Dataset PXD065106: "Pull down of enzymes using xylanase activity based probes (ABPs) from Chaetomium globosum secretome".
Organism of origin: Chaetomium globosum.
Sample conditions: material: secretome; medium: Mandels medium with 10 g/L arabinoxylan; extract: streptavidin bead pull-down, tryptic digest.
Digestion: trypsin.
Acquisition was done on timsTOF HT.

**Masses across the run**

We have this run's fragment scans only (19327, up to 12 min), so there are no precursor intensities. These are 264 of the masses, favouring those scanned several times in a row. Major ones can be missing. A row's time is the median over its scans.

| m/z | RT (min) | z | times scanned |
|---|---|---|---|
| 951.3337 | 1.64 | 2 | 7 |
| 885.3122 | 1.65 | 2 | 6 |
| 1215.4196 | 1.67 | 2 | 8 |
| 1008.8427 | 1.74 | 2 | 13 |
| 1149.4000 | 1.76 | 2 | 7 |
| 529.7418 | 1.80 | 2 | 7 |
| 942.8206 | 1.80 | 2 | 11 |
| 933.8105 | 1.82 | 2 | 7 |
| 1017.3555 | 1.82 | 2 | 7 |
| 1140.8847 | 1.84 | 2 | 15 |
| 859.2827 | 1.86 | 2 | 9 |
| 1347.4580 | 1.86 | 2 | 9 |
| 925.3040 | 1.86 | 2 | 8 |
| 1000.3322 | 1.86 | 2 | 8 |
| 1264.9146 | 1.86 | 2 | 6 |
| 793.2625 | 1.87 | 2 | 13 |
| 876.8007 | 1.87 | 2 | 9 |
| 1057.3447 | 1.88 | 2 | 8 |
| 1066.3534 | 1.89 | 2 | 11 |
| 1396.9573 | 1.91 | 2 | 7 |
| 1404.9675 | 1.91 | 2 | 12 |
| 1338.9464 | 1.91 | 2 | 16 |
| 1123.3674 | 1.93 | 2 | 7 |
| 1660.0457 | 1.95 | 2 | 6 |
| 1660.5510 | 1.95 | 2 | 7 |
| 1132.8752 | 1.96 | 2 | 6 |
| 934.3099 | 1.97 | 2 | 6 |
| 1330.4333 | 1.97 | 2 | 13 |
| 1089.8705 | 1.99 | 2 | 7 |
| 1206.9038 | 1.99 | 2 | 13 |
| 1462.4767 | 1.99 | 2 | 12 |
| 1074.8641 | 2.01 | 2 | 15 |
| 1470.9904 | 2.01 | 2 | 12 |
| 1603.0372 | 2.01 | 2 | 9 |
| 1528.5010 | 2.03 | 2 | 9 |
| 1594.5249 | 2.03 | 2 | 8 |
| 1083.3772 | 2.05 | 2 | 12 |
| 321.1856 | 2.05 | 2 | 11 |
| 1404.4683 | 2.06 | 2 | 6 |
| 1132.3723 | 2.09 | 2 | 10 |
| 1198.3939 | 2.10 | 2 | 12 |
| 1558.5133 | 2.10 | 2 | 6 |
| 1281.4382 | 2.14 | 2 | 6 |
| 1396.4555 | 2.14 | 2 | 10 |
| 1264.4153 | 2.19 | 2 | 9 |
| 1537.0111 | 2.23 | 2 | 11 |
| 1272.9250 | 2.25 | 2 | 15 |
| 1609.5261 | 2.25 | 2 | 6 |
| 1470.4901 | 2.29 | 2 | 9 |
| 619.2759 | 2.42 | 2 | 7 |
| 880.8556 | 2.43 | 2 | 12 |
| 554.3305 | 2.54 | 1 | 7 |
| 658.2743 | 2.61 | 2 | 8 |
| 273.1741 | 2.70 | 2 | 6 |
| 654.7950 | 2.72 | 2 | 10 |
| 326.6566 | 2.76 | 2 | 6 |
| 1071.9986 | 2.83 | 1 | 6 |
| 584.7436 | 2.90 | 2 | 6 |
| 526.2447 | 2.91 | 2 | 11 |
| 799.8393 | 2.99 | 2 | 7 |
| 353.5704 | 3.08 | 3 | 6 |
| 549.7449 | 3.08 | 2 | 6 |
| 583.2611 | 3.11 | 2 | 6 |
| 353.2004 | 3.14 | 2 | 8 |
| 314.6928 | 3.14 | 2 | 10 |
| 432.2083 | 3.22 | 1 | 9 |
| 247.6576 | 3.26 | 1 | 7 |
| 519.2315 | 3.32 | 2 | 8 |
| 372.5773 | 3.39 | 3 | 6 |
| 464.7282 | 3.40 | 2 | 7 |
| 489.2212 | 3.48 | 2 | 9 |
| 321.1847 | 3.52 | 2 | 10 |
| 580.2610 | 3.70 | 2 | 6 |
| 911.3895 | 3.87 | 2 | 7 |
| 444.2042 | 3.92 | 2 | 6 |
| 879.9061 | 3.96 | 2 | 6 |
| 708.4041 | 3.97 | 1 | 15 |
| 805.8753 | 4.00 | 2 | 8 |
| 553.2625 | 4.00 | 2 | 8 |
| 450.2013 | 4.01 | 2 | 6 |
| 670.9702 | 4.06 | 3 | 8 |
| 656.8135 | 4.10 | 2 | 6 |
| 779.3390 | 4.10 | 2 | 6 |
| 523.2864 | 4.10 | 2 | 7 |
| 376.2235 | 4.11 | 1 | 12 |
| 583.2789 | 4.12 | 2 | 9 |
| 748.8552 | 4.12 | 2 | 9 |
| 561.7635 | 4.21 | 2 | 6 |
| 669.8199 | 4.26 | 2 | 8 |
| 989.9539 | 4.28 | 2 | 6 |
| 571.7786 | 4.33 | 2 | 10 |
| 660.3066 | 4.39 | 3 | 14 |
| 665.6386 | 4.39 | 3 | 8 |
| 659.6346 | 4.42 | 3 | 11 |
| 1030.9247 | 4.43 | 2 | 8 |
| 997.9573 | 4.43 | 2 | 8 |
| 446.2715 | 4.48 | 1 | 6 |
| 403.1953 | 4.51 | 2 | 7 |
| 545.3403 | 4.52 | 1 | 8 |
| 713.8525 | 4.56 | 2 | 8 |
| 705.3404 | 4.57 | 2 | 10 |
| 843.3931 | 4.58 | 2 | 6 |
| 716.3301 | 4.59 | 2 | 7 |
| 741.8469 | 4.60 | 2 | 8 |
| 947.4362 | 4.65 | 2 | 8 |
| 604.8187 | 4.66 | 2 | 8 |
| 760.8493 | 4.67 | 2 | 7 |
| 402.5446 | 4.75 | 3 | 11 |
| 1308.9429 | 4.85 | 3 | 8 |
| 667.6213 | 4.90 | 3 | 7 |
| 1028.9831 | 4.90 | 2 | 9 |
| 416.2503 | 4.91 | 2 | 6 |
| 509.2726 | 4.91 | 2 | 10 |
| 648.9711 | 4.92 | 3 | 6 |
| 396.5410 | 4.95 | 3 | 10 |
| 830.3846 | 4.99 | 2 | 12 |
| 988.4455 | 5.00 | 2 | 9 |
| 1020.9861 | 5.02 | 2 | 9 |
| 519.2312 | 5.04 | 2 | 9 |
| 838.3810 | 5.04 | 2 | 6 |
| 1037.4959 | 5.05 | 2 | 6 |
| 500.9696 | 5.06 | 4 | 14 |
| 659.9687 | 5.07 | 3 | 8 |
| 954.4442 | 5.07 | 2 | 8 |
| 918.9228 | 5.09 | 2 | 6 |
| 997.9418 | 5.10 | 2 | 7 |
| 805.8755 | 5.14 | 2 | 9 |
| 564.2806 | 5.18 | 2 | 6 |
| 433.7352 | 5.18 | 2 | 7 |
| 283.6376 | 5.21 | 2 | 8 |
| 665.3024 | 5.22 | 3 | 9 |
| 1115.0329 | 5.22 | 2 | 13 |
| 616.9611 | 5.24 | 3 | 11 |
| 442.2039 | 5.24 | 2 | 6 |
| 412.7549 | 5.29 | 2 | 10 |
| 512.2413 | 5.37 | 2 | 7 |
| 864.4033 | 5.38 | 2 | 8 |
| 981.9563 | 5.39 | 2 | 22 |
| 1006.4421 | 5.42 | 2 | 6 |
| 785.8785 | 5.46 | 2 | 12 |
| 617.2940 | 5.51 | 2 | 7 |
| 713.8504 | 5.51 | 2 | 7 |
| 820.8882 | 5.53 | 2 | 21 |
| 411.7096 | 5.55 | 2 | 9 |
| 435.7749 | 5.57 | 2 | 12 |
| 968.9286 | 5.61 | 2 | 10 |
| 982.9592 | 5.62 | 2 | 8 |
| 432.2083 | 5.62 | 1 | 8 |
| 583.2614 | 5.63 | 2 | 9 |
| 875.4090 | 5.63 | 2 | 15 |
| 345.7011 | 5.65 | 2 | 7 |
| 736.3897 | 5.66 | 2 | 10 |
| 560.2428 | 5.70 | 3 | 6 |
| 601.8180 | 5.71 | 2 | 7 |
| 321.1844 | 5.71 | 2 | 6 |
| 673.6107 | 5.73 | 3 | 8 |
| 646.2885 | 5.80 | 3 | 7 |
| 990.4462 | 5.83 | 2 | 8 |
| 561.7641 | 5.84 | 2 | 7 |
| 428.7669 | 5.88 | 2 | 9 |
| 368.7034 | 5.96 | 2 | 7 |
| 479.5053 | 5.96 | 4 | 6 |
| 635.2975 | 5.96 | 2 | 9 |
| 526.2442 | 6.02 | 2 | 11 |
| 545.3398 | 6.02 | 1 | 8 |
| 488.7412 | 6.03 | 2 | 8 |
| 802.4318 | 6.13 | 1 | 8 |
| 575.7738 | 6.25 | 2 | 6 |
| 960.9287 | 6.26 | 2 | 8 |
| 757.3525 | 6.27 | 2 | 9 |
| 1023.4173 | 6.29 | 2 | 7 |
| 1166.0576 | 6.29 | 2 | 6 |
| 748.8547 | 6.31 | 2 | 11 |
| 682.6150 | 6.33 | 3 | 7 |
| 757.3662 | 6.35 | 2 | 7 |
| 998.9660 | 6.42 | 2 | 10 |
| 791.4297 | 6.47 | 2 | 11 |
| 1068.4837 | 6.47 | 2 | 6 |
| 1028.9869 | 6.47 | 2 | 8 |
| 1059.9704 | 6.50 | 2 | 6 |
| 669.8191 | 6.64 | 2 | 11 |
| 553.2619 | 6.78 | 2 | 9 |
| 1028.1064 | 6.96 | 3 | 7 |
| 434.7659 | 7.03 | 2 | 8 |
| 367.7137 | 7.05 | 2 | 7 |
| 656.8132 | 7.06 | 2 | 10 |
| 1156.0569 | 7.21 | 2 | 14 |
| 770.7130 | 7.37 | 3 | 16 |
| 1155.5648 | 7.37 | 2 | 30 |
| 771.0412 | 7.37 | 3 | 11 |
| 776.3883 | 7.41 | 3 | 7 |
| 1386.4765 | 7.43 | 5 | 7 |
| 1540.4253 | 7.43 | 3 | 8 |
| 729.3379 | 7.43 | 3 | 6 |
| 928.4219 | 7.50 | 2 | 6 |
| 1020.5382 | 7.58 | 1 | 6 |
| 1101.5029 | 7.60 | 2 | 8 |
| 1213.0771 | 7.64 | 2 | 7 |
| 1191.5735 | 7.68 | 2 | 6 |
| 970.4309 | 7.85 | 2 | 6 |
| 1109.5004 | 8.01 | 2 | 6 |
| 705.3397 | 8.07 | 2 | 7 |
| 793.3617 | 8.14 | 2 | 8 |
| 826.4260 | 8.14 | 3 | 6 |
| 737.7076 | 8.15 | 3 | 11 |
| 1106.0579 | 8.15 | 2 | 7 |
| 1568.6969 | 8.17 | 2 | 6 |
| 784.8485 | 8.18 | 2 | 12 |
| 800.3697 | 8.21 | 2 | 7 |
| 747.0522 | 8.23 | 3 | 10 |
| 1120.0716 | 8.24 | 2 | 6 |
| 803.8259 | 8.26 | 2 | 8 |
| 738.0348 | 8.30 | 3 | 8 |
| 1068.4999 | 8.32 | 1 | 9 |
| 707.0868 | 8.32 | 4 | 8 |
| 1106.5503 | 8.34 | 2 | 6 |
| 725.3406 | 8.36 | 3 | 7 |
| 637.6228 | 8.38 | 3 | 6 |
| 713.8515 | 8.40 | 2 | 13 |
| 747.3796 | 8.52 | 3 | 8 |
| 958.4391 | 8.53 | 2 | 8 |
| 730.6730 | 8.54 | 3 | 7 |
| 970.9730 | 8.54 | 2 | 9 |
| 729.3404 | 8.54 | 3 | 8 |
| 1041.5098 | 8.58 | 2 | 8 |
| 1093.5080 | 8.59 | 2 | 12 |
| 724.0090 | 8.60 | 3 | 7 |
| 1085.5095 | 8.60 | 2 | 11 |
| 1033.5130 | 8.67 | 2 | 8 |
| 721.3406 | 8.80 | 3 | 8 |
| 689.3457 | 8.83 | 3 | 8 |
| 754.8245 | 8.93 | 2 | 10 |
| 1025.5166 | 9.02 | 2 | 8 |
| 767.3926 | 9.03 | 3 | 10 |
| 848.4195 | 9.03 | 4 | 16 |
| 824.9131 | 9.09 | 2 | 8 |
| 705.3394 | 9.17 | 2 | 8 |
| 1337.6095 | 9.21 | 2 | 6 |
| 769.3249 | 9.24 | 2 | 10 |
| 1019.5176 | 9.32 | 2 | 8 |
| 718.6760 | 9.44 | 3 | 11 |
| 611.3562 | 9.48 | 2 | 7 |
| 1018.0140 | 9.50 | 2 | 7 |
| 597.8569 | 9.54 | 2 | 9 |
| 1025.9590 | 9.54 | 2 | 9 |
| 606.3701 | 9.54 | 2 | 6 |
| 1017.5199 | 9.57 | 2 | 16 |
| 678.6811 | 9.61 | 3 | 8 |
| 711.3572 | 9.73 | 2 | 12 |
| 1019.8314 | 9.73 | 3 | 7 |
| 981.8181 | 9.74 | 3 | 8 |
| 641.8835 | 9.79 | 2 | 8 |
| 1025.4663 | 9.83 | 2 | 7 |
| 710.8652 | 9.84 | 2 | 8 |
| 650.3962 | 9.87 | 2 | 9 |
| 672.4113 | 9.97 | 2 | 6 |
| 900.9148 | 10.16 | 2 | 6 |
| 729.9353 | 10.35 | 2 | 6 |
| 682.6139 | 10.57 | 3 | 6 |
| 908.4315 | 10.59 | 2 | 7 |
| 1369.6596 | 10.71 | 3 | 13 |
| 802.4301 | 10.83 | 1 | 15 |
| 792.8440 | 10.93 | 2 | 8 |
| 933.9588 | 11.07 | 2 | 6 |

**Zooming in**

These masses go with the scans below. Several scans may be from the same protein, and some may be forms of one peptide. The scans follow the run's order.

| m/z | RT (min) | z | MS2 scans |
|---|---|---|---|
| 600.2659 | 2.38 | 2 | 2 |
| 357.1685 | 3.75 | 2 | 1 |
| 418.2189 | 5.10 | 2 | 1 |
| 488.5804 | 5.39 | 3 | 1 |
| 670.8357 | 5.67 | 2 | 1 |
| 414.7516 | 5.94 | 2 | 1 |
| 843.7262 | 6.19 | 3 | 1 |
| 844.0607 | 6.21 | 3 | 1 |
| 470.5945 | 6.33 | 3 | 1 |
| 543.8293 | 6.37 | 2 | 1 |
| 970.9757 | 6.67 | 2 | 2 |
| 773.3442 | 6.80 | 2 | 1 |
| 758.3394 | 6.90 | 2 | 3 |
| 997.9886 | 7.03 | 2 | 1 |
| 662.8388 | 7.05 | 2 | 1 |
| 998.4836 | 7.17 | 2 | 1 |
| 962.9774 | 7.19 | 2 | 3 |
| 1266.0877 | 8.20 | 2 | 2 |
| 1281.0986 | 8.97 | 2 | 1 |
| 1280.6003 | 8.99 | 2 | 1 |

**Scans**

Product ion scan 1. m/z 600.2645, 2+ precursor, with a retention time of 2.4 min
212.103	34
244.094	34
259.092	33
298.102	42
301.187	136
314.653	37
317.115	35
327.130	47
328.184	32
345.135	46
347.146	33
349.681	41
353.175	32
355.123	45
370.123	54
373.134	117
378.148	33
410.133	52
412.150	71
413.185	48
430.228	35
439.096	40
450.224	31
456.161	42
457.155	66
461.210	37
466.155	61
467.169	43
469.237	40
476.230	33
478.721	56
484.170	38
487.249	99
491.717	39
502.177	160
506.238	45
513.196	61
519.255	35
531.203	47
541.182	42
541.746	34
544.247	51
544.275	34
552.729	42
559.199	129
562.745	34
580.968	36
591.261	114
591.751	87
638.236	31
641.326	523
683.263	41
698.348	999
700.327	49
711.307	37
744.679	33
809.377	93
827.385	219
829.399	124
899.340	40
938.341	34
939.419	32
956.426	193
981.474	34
Marked peaks: {"y3 +GPK": 301.187, "y4 +E": 430.228, "y5 +G": 487.249, "y6 +G": 544.275, "y7 +P": 641.326, "y8 +G": 698.348, "y8++": 349.681, "y9 +E": 827.385, "y10 +E": 956.426, "y10++": 478.721, "b3 +GGE": 244.094, "b4 +E": 373.134, "b5 +E": 502.177, "b6 +G": 559.199, "b10": 899.340, "y5-H2O": 469.237, "y9-H2O": 809.377, "y10-NH3": 939.419, "y12-H2O++": 562.745, "b4-H2O": 355.123, "b5-H2O": 484.170, "b6-H2O": 541.182, "b7-H2O": 638.236, "b11-H2O": 938.341, "a6": 531.203, "prec-H2O++": 591.261, "prec-NH3++": 591.751, "int GPG": 212.103, "int EE": 259.092}
Peptide matches:
1) GGEEEGPGGEGPK: very high

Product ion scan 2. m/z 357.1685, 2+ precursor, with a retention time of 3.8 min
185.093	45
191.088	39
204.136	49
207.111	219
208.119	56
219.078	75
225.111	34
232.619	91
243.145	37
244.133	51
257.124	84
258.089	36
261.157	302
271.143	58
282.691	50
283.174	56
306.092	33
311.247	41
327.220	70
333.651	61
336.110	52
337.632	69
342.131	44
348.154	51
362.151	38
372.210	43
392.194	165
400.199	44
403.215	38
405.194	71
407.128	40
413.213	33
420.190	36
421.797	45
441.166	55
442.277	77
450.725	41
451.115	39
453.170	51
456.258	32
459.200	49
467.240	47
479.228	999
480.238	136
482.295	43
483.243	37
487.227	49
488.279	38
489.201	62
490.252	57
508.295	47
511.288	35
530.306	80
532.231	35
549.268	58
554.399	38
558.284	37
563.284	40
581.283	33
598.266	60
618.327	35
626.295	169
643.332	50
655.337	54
Marked peaks: {"y2 +GK": 204.136, "y3 +G": 261.157, "y4 +M": 392.194, "y5 +S": 479.228, "y6 +F": 626.295, "y3-H2O": 243.145, "y3-NH3": 244.133, "a2": 207.111, "int SM": 219.078}
Peptide matches:
1) SFSMGGK: high

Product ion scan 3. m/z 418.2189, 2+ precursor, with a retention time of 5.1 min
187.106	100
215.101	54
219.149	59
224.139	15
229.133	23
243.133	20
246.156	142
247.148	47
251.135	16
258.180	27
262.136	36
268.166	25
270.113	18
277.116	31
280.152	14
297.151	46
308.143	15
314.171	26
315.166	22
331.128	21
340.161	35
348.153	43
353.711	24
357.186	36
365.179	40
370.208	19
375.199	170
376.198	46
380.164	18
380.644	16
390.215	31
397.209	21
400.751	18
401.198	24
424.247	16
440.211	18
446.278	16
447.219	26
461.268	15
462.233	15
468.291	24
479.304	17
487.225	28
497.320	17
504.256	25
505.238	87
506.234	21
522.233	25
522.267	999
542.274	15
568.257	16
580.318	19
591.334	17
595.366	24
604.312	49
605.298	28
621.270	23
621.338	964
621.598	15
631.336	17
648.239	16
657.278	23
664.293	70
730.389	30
Marked peaks: {"y2 +AR": 246.156, "y3 +E": 375.199, "y4 +F": 522.267, "y5 +V": 621.338, "b2 +DV": 215.101, "b3 +V": 314.171, "y2-NH3": 229.133, "y3-H2O": 357.186, "y4-H2O": 504.256, "y4-NH3": 505.238, "y5-NH3": 604.312, "a2": 187.106, "int FEA": 348.153}
Peptide matches:
1) DVVFEAR: high

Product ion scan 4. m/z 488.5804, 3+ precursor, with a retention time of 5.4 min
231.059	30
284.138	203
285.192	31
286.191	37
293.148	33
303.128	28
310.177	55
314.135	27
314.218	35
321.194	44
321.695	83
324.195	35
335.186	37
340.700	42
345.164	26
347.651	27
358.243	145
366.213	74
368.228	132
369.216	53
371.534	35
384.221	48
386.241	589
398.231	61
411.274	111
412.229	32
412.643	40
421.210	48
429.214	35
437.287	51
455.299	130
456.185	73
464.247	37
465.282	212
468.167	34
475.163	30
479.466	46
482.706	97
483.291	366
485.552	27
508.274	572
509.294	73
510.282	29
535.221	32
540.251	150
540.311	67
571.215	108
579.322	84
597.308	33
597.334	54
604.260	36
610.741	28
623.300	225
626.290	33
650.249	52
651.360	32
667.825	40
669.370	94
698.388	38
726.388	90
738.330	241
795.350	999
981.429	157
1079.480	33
Marked peaks: {"y2 +YK": 310.177, "y4 +PT": 508.274, "y5 +D": 623.300, "y6 +D": 738.330, "y7 +G": 795.350, "y8 +W": 981.429, "b4": 386.241, "b5 +P": 483.291, "b6 +W": 669.370, "b6++": 335.186, "b7 +G": 726.388, "b8++ +D": 421.210, "y2-NH3": 293.148, "y8-NH3++": 482.706, "b4-H2O": 368.228, "b4-NH3": 369.216, "b5-H2O": 465.282, "b6-H2O": 651.360, "a4": 358.243, "a5": 455.299, "int DD": 231.059, "int PW": 284.138, "int DPT": 314.135, "int PWGD": 456.185, "int PWGDD": 571.215}
Peptide matches:
1) KGTVPWGDDPTYK: very high

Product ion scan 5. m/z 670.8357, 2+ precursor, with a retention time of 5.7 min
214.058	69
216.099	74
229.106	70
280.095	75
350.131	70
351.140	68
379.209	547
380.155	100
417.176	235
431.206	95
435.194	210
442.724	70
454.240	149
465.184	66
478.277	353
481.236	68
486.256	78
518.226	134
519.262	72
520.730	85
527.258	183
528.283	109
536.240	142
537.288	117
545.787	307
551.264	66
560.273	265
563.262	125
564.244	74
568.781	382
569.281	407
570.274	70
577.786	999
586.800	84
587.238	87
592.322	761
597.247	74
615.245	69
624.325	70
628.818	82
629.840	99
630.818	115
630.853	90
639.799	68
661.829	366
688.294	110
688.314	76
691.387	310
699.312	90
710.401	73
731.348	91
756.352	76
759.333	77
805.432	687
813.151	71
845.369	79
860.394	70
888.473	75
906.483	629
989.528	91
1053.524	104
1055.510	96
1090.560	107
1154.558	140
Marked peaks: {"y3 +GFR": 379.209, "y4 +V": 478.277, "y5 +N": 592.322, "y6 +V": 691.387, "y7 +N": 805.432, "y8 +T": 906.483, "y9 +M(ox)": 1053.524, "y9++": 527.258, "y10 +T": 1154.558, "y10++": 577.786, "b4": 435.194, "b5 +T": 536.240, "y8-H2O": 888.473, "y10-CH4SO": 1090.560, "y10-CH4SO++": 545.787, "y10-H2O++": 568.781, "y10-NH3++": 569.281, "b4-H2O": 417.176, "b5-H2O": 518.226, "b7-H2O": 731.348, "b8-H2O": 845.369, "prec-H2O++": 661.829, "int TN": 216.099}
Peptide matches:
1) SVTM(ox)TNVNVGFR: very high

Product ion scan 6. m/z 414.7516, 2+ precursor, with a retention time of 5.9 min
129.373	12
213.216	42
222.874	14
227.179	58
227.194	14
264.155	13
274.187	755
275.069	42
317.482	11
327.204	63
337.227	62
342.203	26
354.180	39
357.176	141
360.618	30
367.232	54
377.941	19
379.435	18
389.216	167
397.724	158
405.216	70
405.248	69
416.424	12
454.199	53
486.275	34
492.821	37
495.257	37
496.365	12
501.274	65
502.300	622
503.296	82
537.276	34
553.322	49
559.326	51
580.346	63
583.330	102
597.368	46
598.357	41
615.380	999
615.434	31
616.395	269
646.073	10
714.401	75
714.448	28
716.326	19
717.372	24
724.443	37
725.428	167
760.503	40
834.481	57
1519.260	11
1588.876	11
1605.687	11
Marked peaks: {"y2 +VR": 274.187, "y3 +D": 389.216, "y4 +I": 502.300, "y5 +I": 615.380, "y6 +V": 714.448, "b3 +NVI": 327.204, "y5-H2O": 597.368, "y5-NH3": 598.357, "int IID": 342.203}
Peptide matches:
1) NVIIDVR: high

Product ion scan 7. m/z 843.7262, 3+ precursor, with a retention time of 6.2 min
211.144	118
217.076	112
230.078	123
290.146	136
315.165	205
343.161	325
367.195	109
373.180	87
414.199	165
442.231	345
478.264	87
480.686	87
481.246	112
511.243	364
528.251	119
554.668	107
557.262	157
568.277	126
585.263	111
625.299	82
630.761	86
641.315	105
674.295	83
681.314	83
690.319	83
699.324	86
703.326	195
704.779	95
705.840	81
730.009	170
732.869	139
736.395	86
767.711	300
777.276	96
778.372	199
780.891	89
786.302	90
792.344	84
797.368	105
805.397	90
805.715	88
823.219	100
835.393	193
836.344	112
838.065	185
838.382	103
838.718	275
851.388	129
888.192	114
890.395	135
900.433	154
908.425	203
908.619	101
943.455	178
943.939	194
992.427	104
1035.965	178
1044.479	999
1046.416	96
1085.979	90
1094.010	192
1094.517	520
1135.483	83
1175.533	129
Marked peaks: {"y2 +DR": 290.146, "y11++": 732.869, "y15++": 943.455, "y17++ +DS": 1044.479, "y18++ +V": 1094.010, "b3 +DGG": 230.078, "b4 +L": 343.161, "b5 +V": 442.231, "b6 +D": 557.262, "y12-H2O++": 805.397, "y17-NH3++": 1035.965, "a4": 315.165}
Peptide matches:
1) DGGLVDSSGNYFERPKPQYEDR: high

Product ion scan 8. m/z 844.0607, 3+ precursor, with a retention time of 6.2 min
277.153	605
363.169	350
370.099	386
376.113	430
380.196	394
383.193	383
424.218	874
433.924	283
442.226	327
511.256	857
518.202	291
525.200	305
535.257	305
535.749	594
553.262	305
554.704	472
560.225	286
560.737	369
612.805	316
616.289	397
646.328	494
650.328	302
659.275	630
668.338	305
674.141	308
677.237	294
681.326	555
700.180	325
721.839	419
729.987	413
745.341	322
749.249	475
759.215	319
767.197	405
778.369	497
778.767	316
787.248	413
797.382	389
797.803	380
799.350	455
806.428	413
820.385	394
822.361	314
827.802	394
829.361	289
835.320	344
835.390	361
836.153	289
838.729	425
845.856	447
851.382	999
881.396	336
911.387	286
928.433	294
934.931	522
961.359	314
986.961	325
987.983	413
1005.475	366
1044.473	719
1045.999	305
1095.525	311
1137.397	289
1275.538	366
Marked peaks: {"y16++": 986.961, "y17++ +D": 1044.473, "b5": 442.226, "y10-H2O++": 650.328, "y15-NH3++": 934.931, "b5-H2O": 424.218}
Peptide matches:
1) DGGLVDSSGNYFERPKPQYEDR picked at isotope +1: low

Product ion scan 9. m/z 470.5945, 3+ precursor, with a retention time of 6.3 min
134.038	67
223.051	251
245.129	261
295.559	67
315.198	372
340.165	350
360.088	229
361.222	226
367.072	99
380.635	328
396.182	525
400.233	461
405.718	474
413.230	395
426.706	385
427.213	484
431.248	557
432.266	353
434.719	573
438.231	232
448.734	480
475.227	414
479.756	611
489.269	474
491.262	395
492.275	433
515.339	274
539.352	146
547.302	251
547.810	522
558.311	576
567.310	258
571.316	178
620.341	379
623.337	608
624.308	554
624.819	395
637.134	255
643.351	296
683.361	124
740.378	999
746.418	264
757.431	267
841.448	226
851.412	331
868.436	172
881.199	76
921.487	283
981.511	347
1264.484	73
Marked peaks: {"y3 +SVR": 361.222, "y6 +NHA": 683.361, "y7 +G": 740.378, "y8 +Q": 868.436, "y8++": 434.719, "y9 +L": 981.511, "y9++": 491.262, "y10++ +L": 547.810, "b8": 841.448, "y8-NH3": 851.412}
Peptide matches:
1) AMILLQGNHASVR: very high

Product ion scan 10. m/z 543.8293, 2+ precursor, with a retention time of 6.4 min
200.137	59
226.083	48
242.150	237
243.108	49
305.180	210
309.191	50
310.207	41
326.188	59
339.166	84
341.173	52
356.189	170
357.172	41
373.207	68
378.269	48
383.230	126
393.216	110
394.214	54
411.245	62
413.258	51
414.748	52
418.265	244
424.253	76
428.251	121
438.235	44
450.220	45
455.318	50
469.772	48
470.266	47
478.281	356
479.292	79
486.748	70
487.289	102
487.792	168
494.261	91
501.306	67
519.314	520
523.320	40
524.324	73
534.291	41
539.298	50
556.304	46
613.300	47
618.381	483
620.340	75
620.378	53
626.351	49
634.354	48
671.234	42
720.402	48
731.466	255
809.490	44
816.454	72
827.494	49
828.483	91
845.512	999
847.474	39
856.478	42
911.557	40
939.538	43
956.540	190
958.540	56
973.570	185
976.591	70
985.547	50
Marked peaks: {"y3 +GTK": 305.180, "y4 +I": 418.265, "y5 +T": 519.314, "y6 +V": 618.381, "y7 +L": 731.466, "y8 +N": 845.512, "y9 +Q": 973.570, "y9++": 487.289, "b2 +IQ": 242.150, "b3 +N": 356.189, "y5-H2O": 501.306, "y8-H2O": 827.494, "y8-NH3": 828.483, "y8-NH3++": 414.748, "y9-NH3": 956.540, "y9-H2O++": 478.281, "b3-NH3": 339.166, "int QN": 243.108, "int TIGT": 373.207, "int NLVT": 428.251}
Peptide matches:
1) IQNLVTIGTK: very high

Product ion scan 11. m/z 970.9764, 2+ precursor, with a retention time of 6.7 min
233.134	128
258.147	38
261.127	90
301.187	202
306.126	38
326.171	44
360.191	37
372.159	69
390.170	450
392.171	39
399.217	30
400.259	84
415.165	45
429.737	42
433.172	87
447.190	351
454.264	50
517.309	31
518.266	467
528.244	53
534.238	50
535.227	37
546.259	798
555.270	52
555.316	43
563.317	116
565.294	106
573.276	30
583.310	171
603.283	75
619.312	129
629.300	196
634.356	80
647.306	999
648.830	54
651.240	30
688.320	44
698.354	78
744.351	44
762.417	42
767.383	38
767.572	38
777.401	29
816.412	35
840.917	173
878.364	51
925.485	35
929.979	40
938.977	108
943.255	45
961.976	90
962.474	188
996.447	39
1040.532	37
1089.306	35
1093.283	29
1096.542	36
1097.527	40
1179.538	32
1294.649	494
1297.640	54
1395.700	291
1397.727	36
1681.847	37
Marked peaks: {"y3 +GPK": 301.187, "y4 +V": 400.259, "y5 +Y": 563.317, "y6 +A": 634.356, "y7 +Q": 762.417, "y8 +Y": 925.485, "y10 +GN": 1096.542, "y12 +PT": 1294.649, "y13 +T": 1395.700, "y13++": 698.354, "y16++ +EGV": 840.917, "b2 +M(ox)I": 261.127, "b3 +E": 390.170, "b4 +G": 447.190, "b5 +V": 546.259, "b6 +T": 647.306, "b7 +P": 744.351, "b11": 1179.538, "y15-H2O++": 767.383, "b3-CH4SO": 326.171, "b3-H2O": 372.159, "b5-H2O": 528.244, "b6-CH4SO": 583.310, "b6-H2O": 629.300, "a2": 233.134, "a5": 518.266, "a6": 619.312, "prec-CH4SO++": 938.977, "prec-H2O++": 961.976, "prec-NH3++": 962.474, "int GVT": 258.147}
Peptide matches:
1) M(ox)IEGVTPTGNYQAYVGPK: very high

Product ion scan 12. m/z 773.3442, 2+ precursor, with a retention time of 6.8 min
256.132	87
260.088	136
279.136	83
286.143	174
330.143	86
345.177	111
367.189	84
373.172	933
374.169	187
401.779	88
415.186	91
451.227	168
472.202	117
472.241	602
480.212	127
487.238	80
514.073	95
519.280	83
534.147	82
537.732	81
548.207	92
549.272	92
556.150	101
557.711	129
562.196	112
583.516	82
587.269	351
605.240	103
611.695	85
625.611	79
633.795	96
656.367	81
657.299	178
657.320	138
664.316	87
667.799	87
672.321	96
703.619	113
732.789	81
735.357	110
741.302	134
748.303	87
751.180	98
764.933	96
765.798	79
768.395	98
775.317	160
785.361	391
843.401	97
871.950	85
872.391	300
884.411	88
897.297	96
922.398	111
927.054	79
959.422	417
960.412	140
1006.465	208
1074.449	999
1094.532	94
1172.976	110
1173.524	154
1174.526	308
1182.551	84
Marked peaks: {"y3 +FER": 451.227, "y6 +GNY": 785.361, "y7 +S": 872.391, "y8 +S": 959.422, "y8++": 480.212, "y9 +D": 1074.449, "y9++": 537.732, "y10 +V": 1173.524, "y12++ +GL": 672.321, "b3 +DSG": 260.088, "b4 +L": 373.172, "b5 +V": 472.241, "b6 +D": 587.269, "a4": 345.177}
Peptide matches:
1) DSGLVDSSGNYFER: very high

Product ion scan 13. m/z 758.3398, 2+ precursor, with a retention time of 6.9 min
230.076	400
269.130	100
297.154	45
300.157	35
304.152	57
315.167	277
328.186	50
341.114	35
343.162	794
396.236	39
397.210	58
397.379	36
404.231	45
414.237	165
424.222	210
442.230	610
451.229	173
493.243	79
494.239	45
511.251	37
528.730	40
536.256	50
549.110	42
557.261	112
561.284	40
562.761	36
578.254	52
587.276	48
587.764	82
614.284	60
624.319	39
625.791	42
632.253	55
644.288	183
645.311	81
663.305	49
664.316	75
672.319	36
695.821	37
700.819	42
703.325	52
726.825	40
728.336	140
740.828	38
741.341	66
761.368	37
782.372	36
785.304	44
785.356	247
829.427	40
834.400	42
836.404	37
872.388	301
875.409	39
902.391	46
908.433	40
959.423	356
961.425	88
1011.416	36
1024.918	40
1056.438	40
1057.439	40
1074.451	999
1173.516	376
Relative to scan 7, this peptide measures about 1013.49 Da lighter. Shared peaks include scan 7's b3, b4, b5 and b6.
Marked peaks: {"y3 +FER": 451.229, "y4 +Y": 614.284, "y5 +N": 728.336, "y6 +G": 785.356, "y7 +S": 872.388, "y8 +S": 959.423, "y9 +D": 1074.451, "y10 +V": 1173.516, "y12++ +GL": 672.319, "y13++ +G": 700.819, "b3 +DGG": 230.076, "b4 +L": 343.162, "b5 +V": 442.230, "b6 +D": 557.261, "b7 +S": 644.288, "b10 +SGN": 902.391, "y9-H2O": 1056.438, "y9-NH3": 1057.439, "y9-H2O++": 528.730, "y10-H2O++": 578.254, "y12-H2O++": 663.305, "b5-H2O": 424.222, "a4": 315.167, "a5": 414.237, "int LVD": 328.186}
Peptide matches:
1) DGGLVDSSGNYFER: very high

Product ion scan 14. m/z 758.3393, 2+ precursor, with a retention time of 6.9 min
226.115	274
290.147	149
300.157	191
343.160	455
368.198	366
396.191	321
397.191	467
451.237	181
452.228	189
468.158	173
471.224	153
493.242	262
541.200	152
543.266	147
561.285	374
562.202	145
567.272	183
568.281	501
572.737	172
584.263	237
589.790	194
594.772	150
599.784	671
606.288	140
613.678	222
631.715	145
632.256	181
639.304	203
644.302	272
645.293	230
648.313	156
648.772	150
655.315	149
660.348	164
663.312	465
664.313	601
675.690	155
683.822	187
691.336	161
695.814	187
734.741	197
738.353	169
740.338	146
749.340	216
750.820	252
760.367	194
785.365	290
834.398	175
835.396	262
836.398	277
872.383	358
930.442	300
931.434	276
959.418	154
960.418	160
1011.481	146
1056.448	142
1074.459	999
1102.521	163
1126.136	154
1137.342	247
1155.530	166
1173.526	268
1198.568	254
Same precursor as scan 13 and at about the same time. Shared peaks include scan 13's b4, b7, y3, y6, y7, y8, y9 and y10.
Marked peaks: {"y3 +FER": 451.237, "y6 +GNY": 785.365, "y7 +S": 872.383, "y8 +S": 959.418, "y9 +D": 1074.459, "y10 +V": 1173.526, "b4": 343.160, "b7 +VDS": 644.302, "y9-H2O": 1056.448, "y10-H2O": 1155.530, "y12-H2O++": 663.312, "prec-H2O++": 749.340, "y8 13C": 960.418}
Peptide matches:
1) DGGLVDSSGNYFER: high

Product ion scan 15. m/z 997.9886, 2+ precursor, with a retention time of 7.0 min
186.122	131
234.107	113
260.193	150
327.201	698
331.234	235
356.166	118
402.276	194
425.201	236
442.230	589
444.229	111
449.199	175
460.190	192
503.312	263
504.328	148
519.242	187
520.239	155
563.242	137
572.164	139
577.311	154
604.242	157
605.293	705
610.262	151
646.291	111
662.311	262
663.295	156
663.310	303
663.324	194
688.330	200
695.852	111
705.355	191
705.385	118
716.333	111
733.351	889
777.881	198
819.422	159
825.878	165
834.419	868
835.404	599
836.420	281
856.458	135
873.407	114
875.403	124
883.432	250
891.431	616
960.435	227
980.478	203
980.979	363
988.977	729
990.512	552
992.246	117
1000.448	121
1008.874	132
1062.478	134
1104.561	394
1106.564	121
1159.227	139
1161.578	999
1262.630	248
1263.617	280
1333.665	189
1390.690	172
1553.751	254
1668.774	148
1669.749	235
Marked peaks: {"y2 +IK": 260.193, "y3 +A": 331.234, "y4 +A": 402.276, "y5 +T": 503.312, "y8 +TDD": 834.419, "y10 +GV": 990.512, "y11 +N": 1104.561, "y12 +G": 1161.578, "y13 +T": 1262.630, "y14 +A": 1333.665, "y15 +G": 1390.690, "y15++": 695.852, "y16 +Y": 1553.751, "y17 +D": 1668.774, "b3 +NVL": 327.201, "b4 +D": 442.230, "b5 +Y": 605.293, "b6 +G": 662.311, "b7 +A": 733.351, "b9 +TG": 891.431, "b11 +NG": 1062.478, "y17-H2O++": 825.878, "b4-NH3": 425.201, "b7-NH3": 716.333, "b9-H2O": 873.407, "a2": 186.122, "a7": 705.355, "prec-H2O++": 988.977}
Peptide matches:
1) NVLDYGATGNGVTDDTAAIK: very high

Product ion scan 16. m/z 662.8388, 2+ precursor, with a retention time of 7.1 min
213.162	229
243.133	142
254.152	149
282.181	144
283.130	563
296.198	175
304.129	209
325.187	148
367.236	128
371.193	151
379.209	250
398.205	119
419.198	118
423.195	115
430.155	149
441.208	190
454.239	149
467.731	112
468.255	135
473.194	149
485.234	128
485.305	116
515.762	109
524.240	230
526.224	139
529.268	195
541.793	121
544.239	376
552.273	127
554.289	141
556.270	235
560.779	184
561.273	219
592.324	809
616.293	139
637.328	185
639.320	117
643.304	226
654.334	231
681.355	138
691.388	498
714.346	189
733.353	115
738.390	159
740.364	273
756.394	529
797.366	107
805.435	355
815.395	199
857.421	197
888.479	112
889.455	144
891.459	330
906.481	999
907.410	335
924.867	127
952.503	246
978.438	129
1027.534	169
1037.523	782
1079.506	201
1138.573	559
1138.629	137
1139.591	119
Compared with scan 5, this peptide measures about 15.99 Da lighter. Shared peaks include scan 5's y3, y5, y6, y7 and y8. Moved by the same mass: scan 5's b4 to 419.198, y9 to 1037.523, y10 to 1138.573.
Marked peaks: {"y3 +GFR": 379.209, "y5 +NV": 592.324, "y6 +V": 691.388, "y7 +N": 805.435, "y8 +T": 906.481, "y9 +M": 1037.523, "y10 +T": 1138.573, "b4": 419.198, "b7 +TNV": 733.353, "y8-H2O": 888.479, "y8-NH3": 889.455, "y10-H2O++": 560.779, "y10-NH3++": 561.273, "prec-NH3++": 654.334}
Peptide matches:
1) SVTMTNVNVGFR: very high

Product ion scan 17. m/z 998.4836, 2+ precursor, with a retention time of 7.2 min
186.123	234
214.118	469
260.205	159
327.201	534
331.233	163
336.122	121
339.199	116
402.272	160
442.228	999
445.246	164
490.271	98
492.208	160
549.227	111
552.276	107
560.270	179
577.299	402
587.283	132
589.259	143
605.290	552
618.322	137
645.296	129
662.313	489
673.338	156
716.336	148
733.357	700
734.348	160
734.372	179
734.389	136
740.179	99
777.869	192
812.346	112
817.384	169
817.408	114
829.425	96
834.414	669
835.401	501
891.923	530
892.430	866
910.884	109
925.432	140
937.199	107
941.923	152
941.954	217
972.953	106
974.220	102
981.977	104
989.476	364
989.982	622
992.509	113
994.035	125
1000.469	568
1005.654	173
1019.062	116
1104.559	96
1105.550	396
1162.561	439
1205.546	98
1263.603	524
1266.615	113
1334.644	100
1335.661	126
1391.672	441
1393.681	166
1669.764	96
Marked peaks: {"y3 +AIK": 331.233, "y4 +A": 402.272, "y11": 1105.550, "y12 +G": 1162.561, "y14 +AT": 1334.644, "y15 +G": 1391.672, "y16++ +Y": 777.869, "y17 +D": 1669.764, "y18++ +L": 891.923, "b2 +NV": 214.118, "b3 +L": 327.201, "b4 +D": 442.228, "b5 +Y": 605.290, "b6 +G": 662.313, "b7 +A": 733.357, "b8 +T": 834.414, "b13": 1263.603, "b5-H2O": 587.283, "b6-NH3": 645.296, "b7-NH3": 716.336, "b8-NH3": 817.384, "a2": 186.123, "a5": 577.299, "prec-H2O++": 989.476, "prec-NH3++": 989.982, "int DYG": 336.122, "y18++ 13C": 892.430}
Peptide matches:
1) NVLDYGATGN(deam)GVTDDTAAIK: very low

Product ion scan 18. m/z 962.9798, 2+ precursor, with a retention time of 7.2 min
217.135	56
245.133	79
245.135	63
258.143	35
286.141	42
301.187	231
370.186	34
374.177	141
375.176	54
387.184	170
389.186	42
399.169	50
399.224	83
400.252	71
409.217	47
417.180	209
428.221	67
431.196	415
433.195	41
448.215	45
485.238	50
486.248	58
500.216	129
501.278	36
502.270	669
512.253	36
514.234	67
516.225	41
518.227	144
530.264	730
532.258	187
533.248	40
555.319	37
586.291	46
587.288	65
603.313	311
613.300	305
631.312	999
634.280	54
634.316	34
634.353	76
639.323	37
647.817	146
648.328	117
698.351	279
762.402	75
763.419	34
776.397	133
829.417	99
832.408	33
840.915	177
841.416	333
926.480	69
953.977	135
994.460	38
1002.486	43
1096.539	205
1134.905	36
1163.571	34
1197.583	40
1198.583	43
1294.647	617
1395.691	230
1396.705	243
Relative to scan 11, this peptide measures about 15.99 Da lighter. The peaks in common include that scan's y4, y6, y7, y10, y12, y13, y13++ and y16++. Moved by the same mass: scan 11's b2 to 245.133, b3 to 374.177, b4 to 431.196, b5 to 530.264, b6 to 631.312.
Marked peaks: {"y3 +GPK": 301.187, "y4 +V": 400.252, "y6 +AY": 634.353, "y7 +Q": 762.402, "y10 +GNY": 1096.539, "y11 +T": 1197.583, "y12 +P": 1294.647, "y12++": 647.817, "y13 +T": 1395.691, "y13++": 698.351, "y15++ +GV": 776.397, "y16++ +E": 840.915, "b2 +MI": 245.133, "b3 +E": 374.177, "b4 +G": 431.196, "b5 +V": 530.264, "b6 +T": 631.312, "b8 +PT": 829.417, "y12-NH3++": 639.323, "y16-NH3++": 832.408, "b5-H2O": 512.253, "b6-H2O": 613.300, "a2": 217.135, "a5": 502.270, "a6": 603.313, "prec-H2O++": 953.977, "int GVT": 258.143, "int EGV": 286.141, "int EGVT": 387.184, "int IEGV": 399.224, "y16++ 13C": 841.416, "y11 13C": 1198.583, "y13 13C": 1396.705}
Peptide matches:
1) MIEGVTPTGNYQAYVGPK: very high

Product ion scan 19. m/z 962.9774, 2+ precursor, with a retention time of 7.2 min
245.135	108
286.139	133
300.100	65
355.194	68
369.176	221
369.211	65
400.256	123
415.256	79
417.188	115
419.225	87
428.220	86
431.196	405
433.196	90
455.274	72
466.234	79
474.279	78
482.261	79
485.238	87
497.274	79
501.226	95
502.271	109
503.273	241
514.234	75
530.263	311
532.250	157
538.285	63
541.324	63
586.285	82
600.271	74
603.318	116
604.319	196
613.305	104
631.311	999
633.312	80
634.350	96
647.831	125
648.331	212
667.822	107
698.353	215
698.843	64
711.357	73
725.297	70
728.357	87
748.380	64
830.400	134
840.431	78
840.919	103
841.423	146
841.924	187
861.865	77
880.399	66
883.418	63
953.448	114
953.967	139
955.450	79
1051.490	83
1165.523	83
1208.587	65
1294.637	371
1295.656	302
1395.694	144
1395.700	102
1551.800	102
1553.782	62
The same precursor as scan 18 and at about the same time. Shared peaks include that scan's b6, y4, y6, y12, y12++, y13, y13++ and y16++.
Marked peaks: {"y4": 400.256, "y6 +AY": 634.350, "y12": 1294.637, "y12++": 647.831, "y13 +T": 1395.694, "y13++": 698.353, "y15 +GV": 1551.800, "y16++ +E": 840.919, "b2 +MI": 245.135, "b4 +EG": 431.196, "b5 +V": 530.263, "b6 +T": 631.311, "b7 +P": 728.357, "b6-H2O": 613.305, "a5": 502.271, "a6": 603.318, "prec-H2O++": 953.967, "int EGV": 286.139, "y16++ 13C": 841.423, "y16++ 13C2": 841.924}
Peptide matches:
1) MIEGVTPTGNYQAYVGPK: high

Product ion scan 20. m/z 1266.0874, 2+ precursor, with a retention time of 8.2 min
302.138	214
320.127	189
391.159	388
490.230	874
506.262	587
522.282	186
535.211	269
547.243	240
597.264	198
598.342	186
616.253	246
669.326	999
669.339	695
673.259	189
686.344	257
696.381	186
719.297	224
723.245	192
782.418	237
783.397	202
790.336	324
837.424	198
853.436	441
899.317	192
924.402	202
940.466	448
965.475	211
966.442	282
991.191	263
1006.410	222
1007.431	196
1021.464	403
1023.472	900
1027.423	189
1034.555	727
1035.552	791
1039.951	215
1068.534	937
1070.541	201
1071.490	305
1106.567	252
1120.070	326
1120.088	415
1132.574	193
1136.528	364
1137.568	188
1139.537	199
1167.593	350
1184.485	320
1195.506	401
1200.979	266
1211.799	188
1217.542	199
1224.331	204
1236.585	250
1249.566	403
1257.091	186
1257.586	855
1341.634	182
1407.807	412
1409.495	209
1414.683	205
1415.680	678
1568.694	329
Marked peaks: {"y5": 506.262, "y6 +Y": 669.326, "y7 +L": 782.418, "y8 +A": 853.436, "y9 +S": 940.466, "y10 +Q": 1068.534, "y11 +V": 1167.593, "y21++": 1021.464, "b3 +DFG": 320.127, "b4 +A": 391.159, "b5 +V": 490.230, "b6 +G": 547.243, "b8 +DG": 719.297, "b9 +A": 790.336, "b11 +TD": 1006.410, "prec-H2O++": 1257.091, "prec-NH3++": 1257.586}
Peptide matches:
1) DFGAVGDGATDDTAAVQSALYSSQGK: very high

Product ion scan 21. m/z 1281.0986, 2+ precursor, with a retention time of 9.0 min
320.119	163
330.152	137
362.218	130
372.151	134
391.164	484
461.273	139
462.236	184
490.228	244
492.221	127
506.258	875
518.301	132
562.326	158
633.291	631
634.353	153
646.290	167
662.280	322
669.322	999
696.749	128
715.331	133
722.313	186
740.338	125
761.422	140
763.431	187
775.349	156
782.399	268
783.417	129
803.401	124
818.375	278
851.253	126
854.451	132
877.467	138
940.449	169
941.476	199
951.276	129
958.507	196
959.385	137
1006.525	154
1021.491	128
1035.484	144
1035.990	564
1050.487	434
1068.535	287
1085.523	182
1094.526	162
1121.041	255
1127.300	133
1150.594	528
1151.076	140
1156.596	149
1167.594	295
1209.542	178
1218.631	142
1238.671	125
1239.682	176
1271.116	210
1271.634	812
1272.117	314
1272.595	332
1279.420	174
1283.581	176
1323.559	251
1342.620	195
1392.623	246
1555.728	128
Marked peaks: {"y5": 506.258, "y6 +Y": 669.322, "y7 +L": 782.399, "y10 +QSA": 1068.535, "y11 +V": 1167.594, "y21++": 1035.484, "b3 +DFG": 320.119, "b4 +A": 391.164, "b5 +V": 490.228, "b7 +GD": 662.280, "b9 +GV": 818.375, "y11-NH3": 1150.594, "y19-H2O++": 940.449, "a5": 462.236, "y21++ 13C": 1035.990}
Peptide matches:
1) DFGAVGDGVTDDTAAVQSALYSSQGK picked at isotope +2: high

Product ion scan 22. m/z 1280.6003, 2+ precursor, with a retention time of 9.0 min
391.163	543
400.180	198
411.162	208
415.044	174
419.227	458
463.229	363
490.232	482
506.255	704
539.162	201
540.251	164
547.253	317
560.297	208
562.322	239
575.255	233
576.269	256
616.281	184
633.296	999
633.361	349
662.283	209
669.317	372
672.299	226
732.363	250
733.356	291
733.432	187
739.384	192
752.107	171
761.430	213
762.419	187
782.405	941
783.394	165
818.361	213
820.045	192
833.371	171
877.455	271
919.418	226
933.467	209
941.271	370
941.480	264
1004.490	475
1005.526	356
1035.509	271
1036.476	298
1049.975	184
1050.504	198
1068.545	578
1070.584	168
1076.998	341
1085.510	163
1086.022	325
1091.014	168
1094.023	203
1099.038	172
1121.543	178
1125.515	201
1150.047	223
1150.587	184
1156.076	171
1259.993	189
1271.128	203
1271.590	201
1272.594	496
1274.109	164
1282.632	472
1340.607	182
Marked peaks: {"y4": 419.227, "y5 +S": 506.255, "y6 +Y": 669.317, "y7 +L": 782.405, "y10 +QSA": 1068.545, "b4": 391.163, "b5 +V": 490.232, "b6 +G": 547.253, "b7 +D": 662.283, "b9 +GV": 818.361, "b10 +T": 919.418, "y11-NH3": 1150.587, "prec-NH3++": 1271.590}
Peptide matches:
1) DFGAVGDGVTDDTAAVQSALYSSQGK picked at isotope +1: high

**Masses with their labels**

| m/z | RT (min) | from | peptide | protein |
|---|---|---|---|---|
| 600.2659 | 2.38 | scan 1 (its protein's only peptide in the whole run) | GGEEEGPGGEGPK | Proteasome alpha-type subunits domain-containing protein (Q2GNP7) (rests on one peptide) |
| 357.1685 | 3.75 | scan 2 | SFSMGGK | Rhamnogalacturonase A/B/Epimerase-like pectate lyase domain-containing protein (Q2HGA8) |
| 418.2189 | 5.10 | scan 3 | DVVFEAR | Hypersensitive response-inducing protein (Q2GN13) |
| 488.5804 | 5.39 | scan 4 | KGTVPWGDDPTYK | Rhamnogalacturonase A/B/Epimerase-like pectate lyase domain-containing protein (Q2HGA8) |
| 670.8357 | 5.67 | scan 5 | SVTM(ox)TNVNVGFR | Rhamnogalacturonase A/B/Epimerase-like pectate lyase domain-containing protein (Q2HGA8) |
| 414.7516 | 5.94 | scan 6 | NVIIDVR | a variant or close relative of Rhamnogalacturonase A/B/Epimerase-like pectate lyase domain-containing protein (Q2HGA8) |
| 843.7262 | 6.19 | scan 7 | DGGLVDSSGNYFERPKPQYEDR | Rhamnogalacturonase A/B/Epimerase-like pectate lyase domain-containing protein (Q2HGA8) |
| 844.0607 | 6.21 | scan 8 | DGGLVDSSGNYFERPKPQYEDR picked at isotope +1 (uncertain) | Rhamnogalacturonase A/B/Epimerase-like pectate lyase domain-containing protein (Q2HGA8), if the peptide is right |
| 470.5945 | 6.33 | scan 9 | AMILLQGNHASVR | Rhamnogalacturonase A/B/Epimerase-like pectate lyase domain-containing protein (Q2HGA8) |
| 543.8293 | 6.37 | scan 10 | IQNLVTIGTK | Rhamnogalacturonase A/B/Epimerase-like pectate lyase domain-containing protein (Q2HGA8) |
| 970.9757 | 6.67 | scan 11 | M(ox)IEGVTPTGNYQAYVGPK | Hypersensitive response-inducing protein (Q2GN13) |
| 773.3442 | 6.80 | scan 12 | DSGLVDSSGNYFER | a variant or close relative of Rhamnogalacturonase A/B/Epimerase-like pectate lyase domain-containing protein (Q2HGA8) |
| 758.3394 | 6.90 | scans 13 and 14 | DGGLVDSSGNYFER | Rhamnogalacturonase A/B/Epimerase-like pectate lyase domain-containing protein (Q2HGA8) |
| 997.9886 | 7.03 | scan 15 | NVLDYGATGNGVTDDTAAIK | Rhamnogalacturonase A/B/Epimerase-like pectate lyase domain-containing protein (Q2HGA8) |
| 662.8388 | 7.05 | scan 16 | SVTMTNVNVGFR | Rhamnogalacturonase A/B/Epimerase-like pectate lyase domain-containing protein (Q2HGA8) |
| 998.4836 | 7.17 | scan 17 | NVLDYGATGN(deam)GVTDDTAAIK (only a guess) | Rhamnogalacturonase A/B/Epimerase-like pectate lyase domain-containing protein (Q2HGA8), if the peptide is right |
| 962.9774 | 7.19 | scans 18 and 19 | MIEGVTPTGNYQAYVGPK | Hypersensitive response-inducing protein (Q2GN13) |
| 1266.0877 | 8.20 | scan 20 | DFGAVGDGATDDTAAVQSALYSSQGK | a variant or close relative of Rhamnogalacturonase A/B/Epimerase-like pectate lyase domain-containing protein (Q2HGA8) |
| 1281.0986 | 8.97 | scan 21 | DFGAVGDGVTDDTAAVQSALYSSQGK picked at isotope +2 | Rhamnogalacturonase A/B/Epimerase-like pectate lyase domain-containing protein (Q2HGA8) |
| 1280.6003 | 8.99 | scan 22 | DFGAVGDGVTDDTAAVQSALYSSQGK picked at isotope +1 | Rhamnogalacturonase A/B/Epimerase-like pectate lyase domain-containing protein (Q2HGA8) |

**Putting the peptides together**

- Scans 2, 4, 5, 6, 7, 9, 10, 12, 13, 14, 15, 16, 20, 21 and 22: 12 peptides of Rhamnogalacturonase A/B/Epimerase-like pectate lyase domain-containing protein (CHGG_00746, Q2HGA8) or of its close relatives. Scans 8 and 17 may belong here too.
- Scans 3, 11, 18 and 19: 2 peptides of Hypersensitive response-inducing protein (CHGG_10641, Q2GN13). These scans cover residues 21-27 and 122-139 of its 146 residues.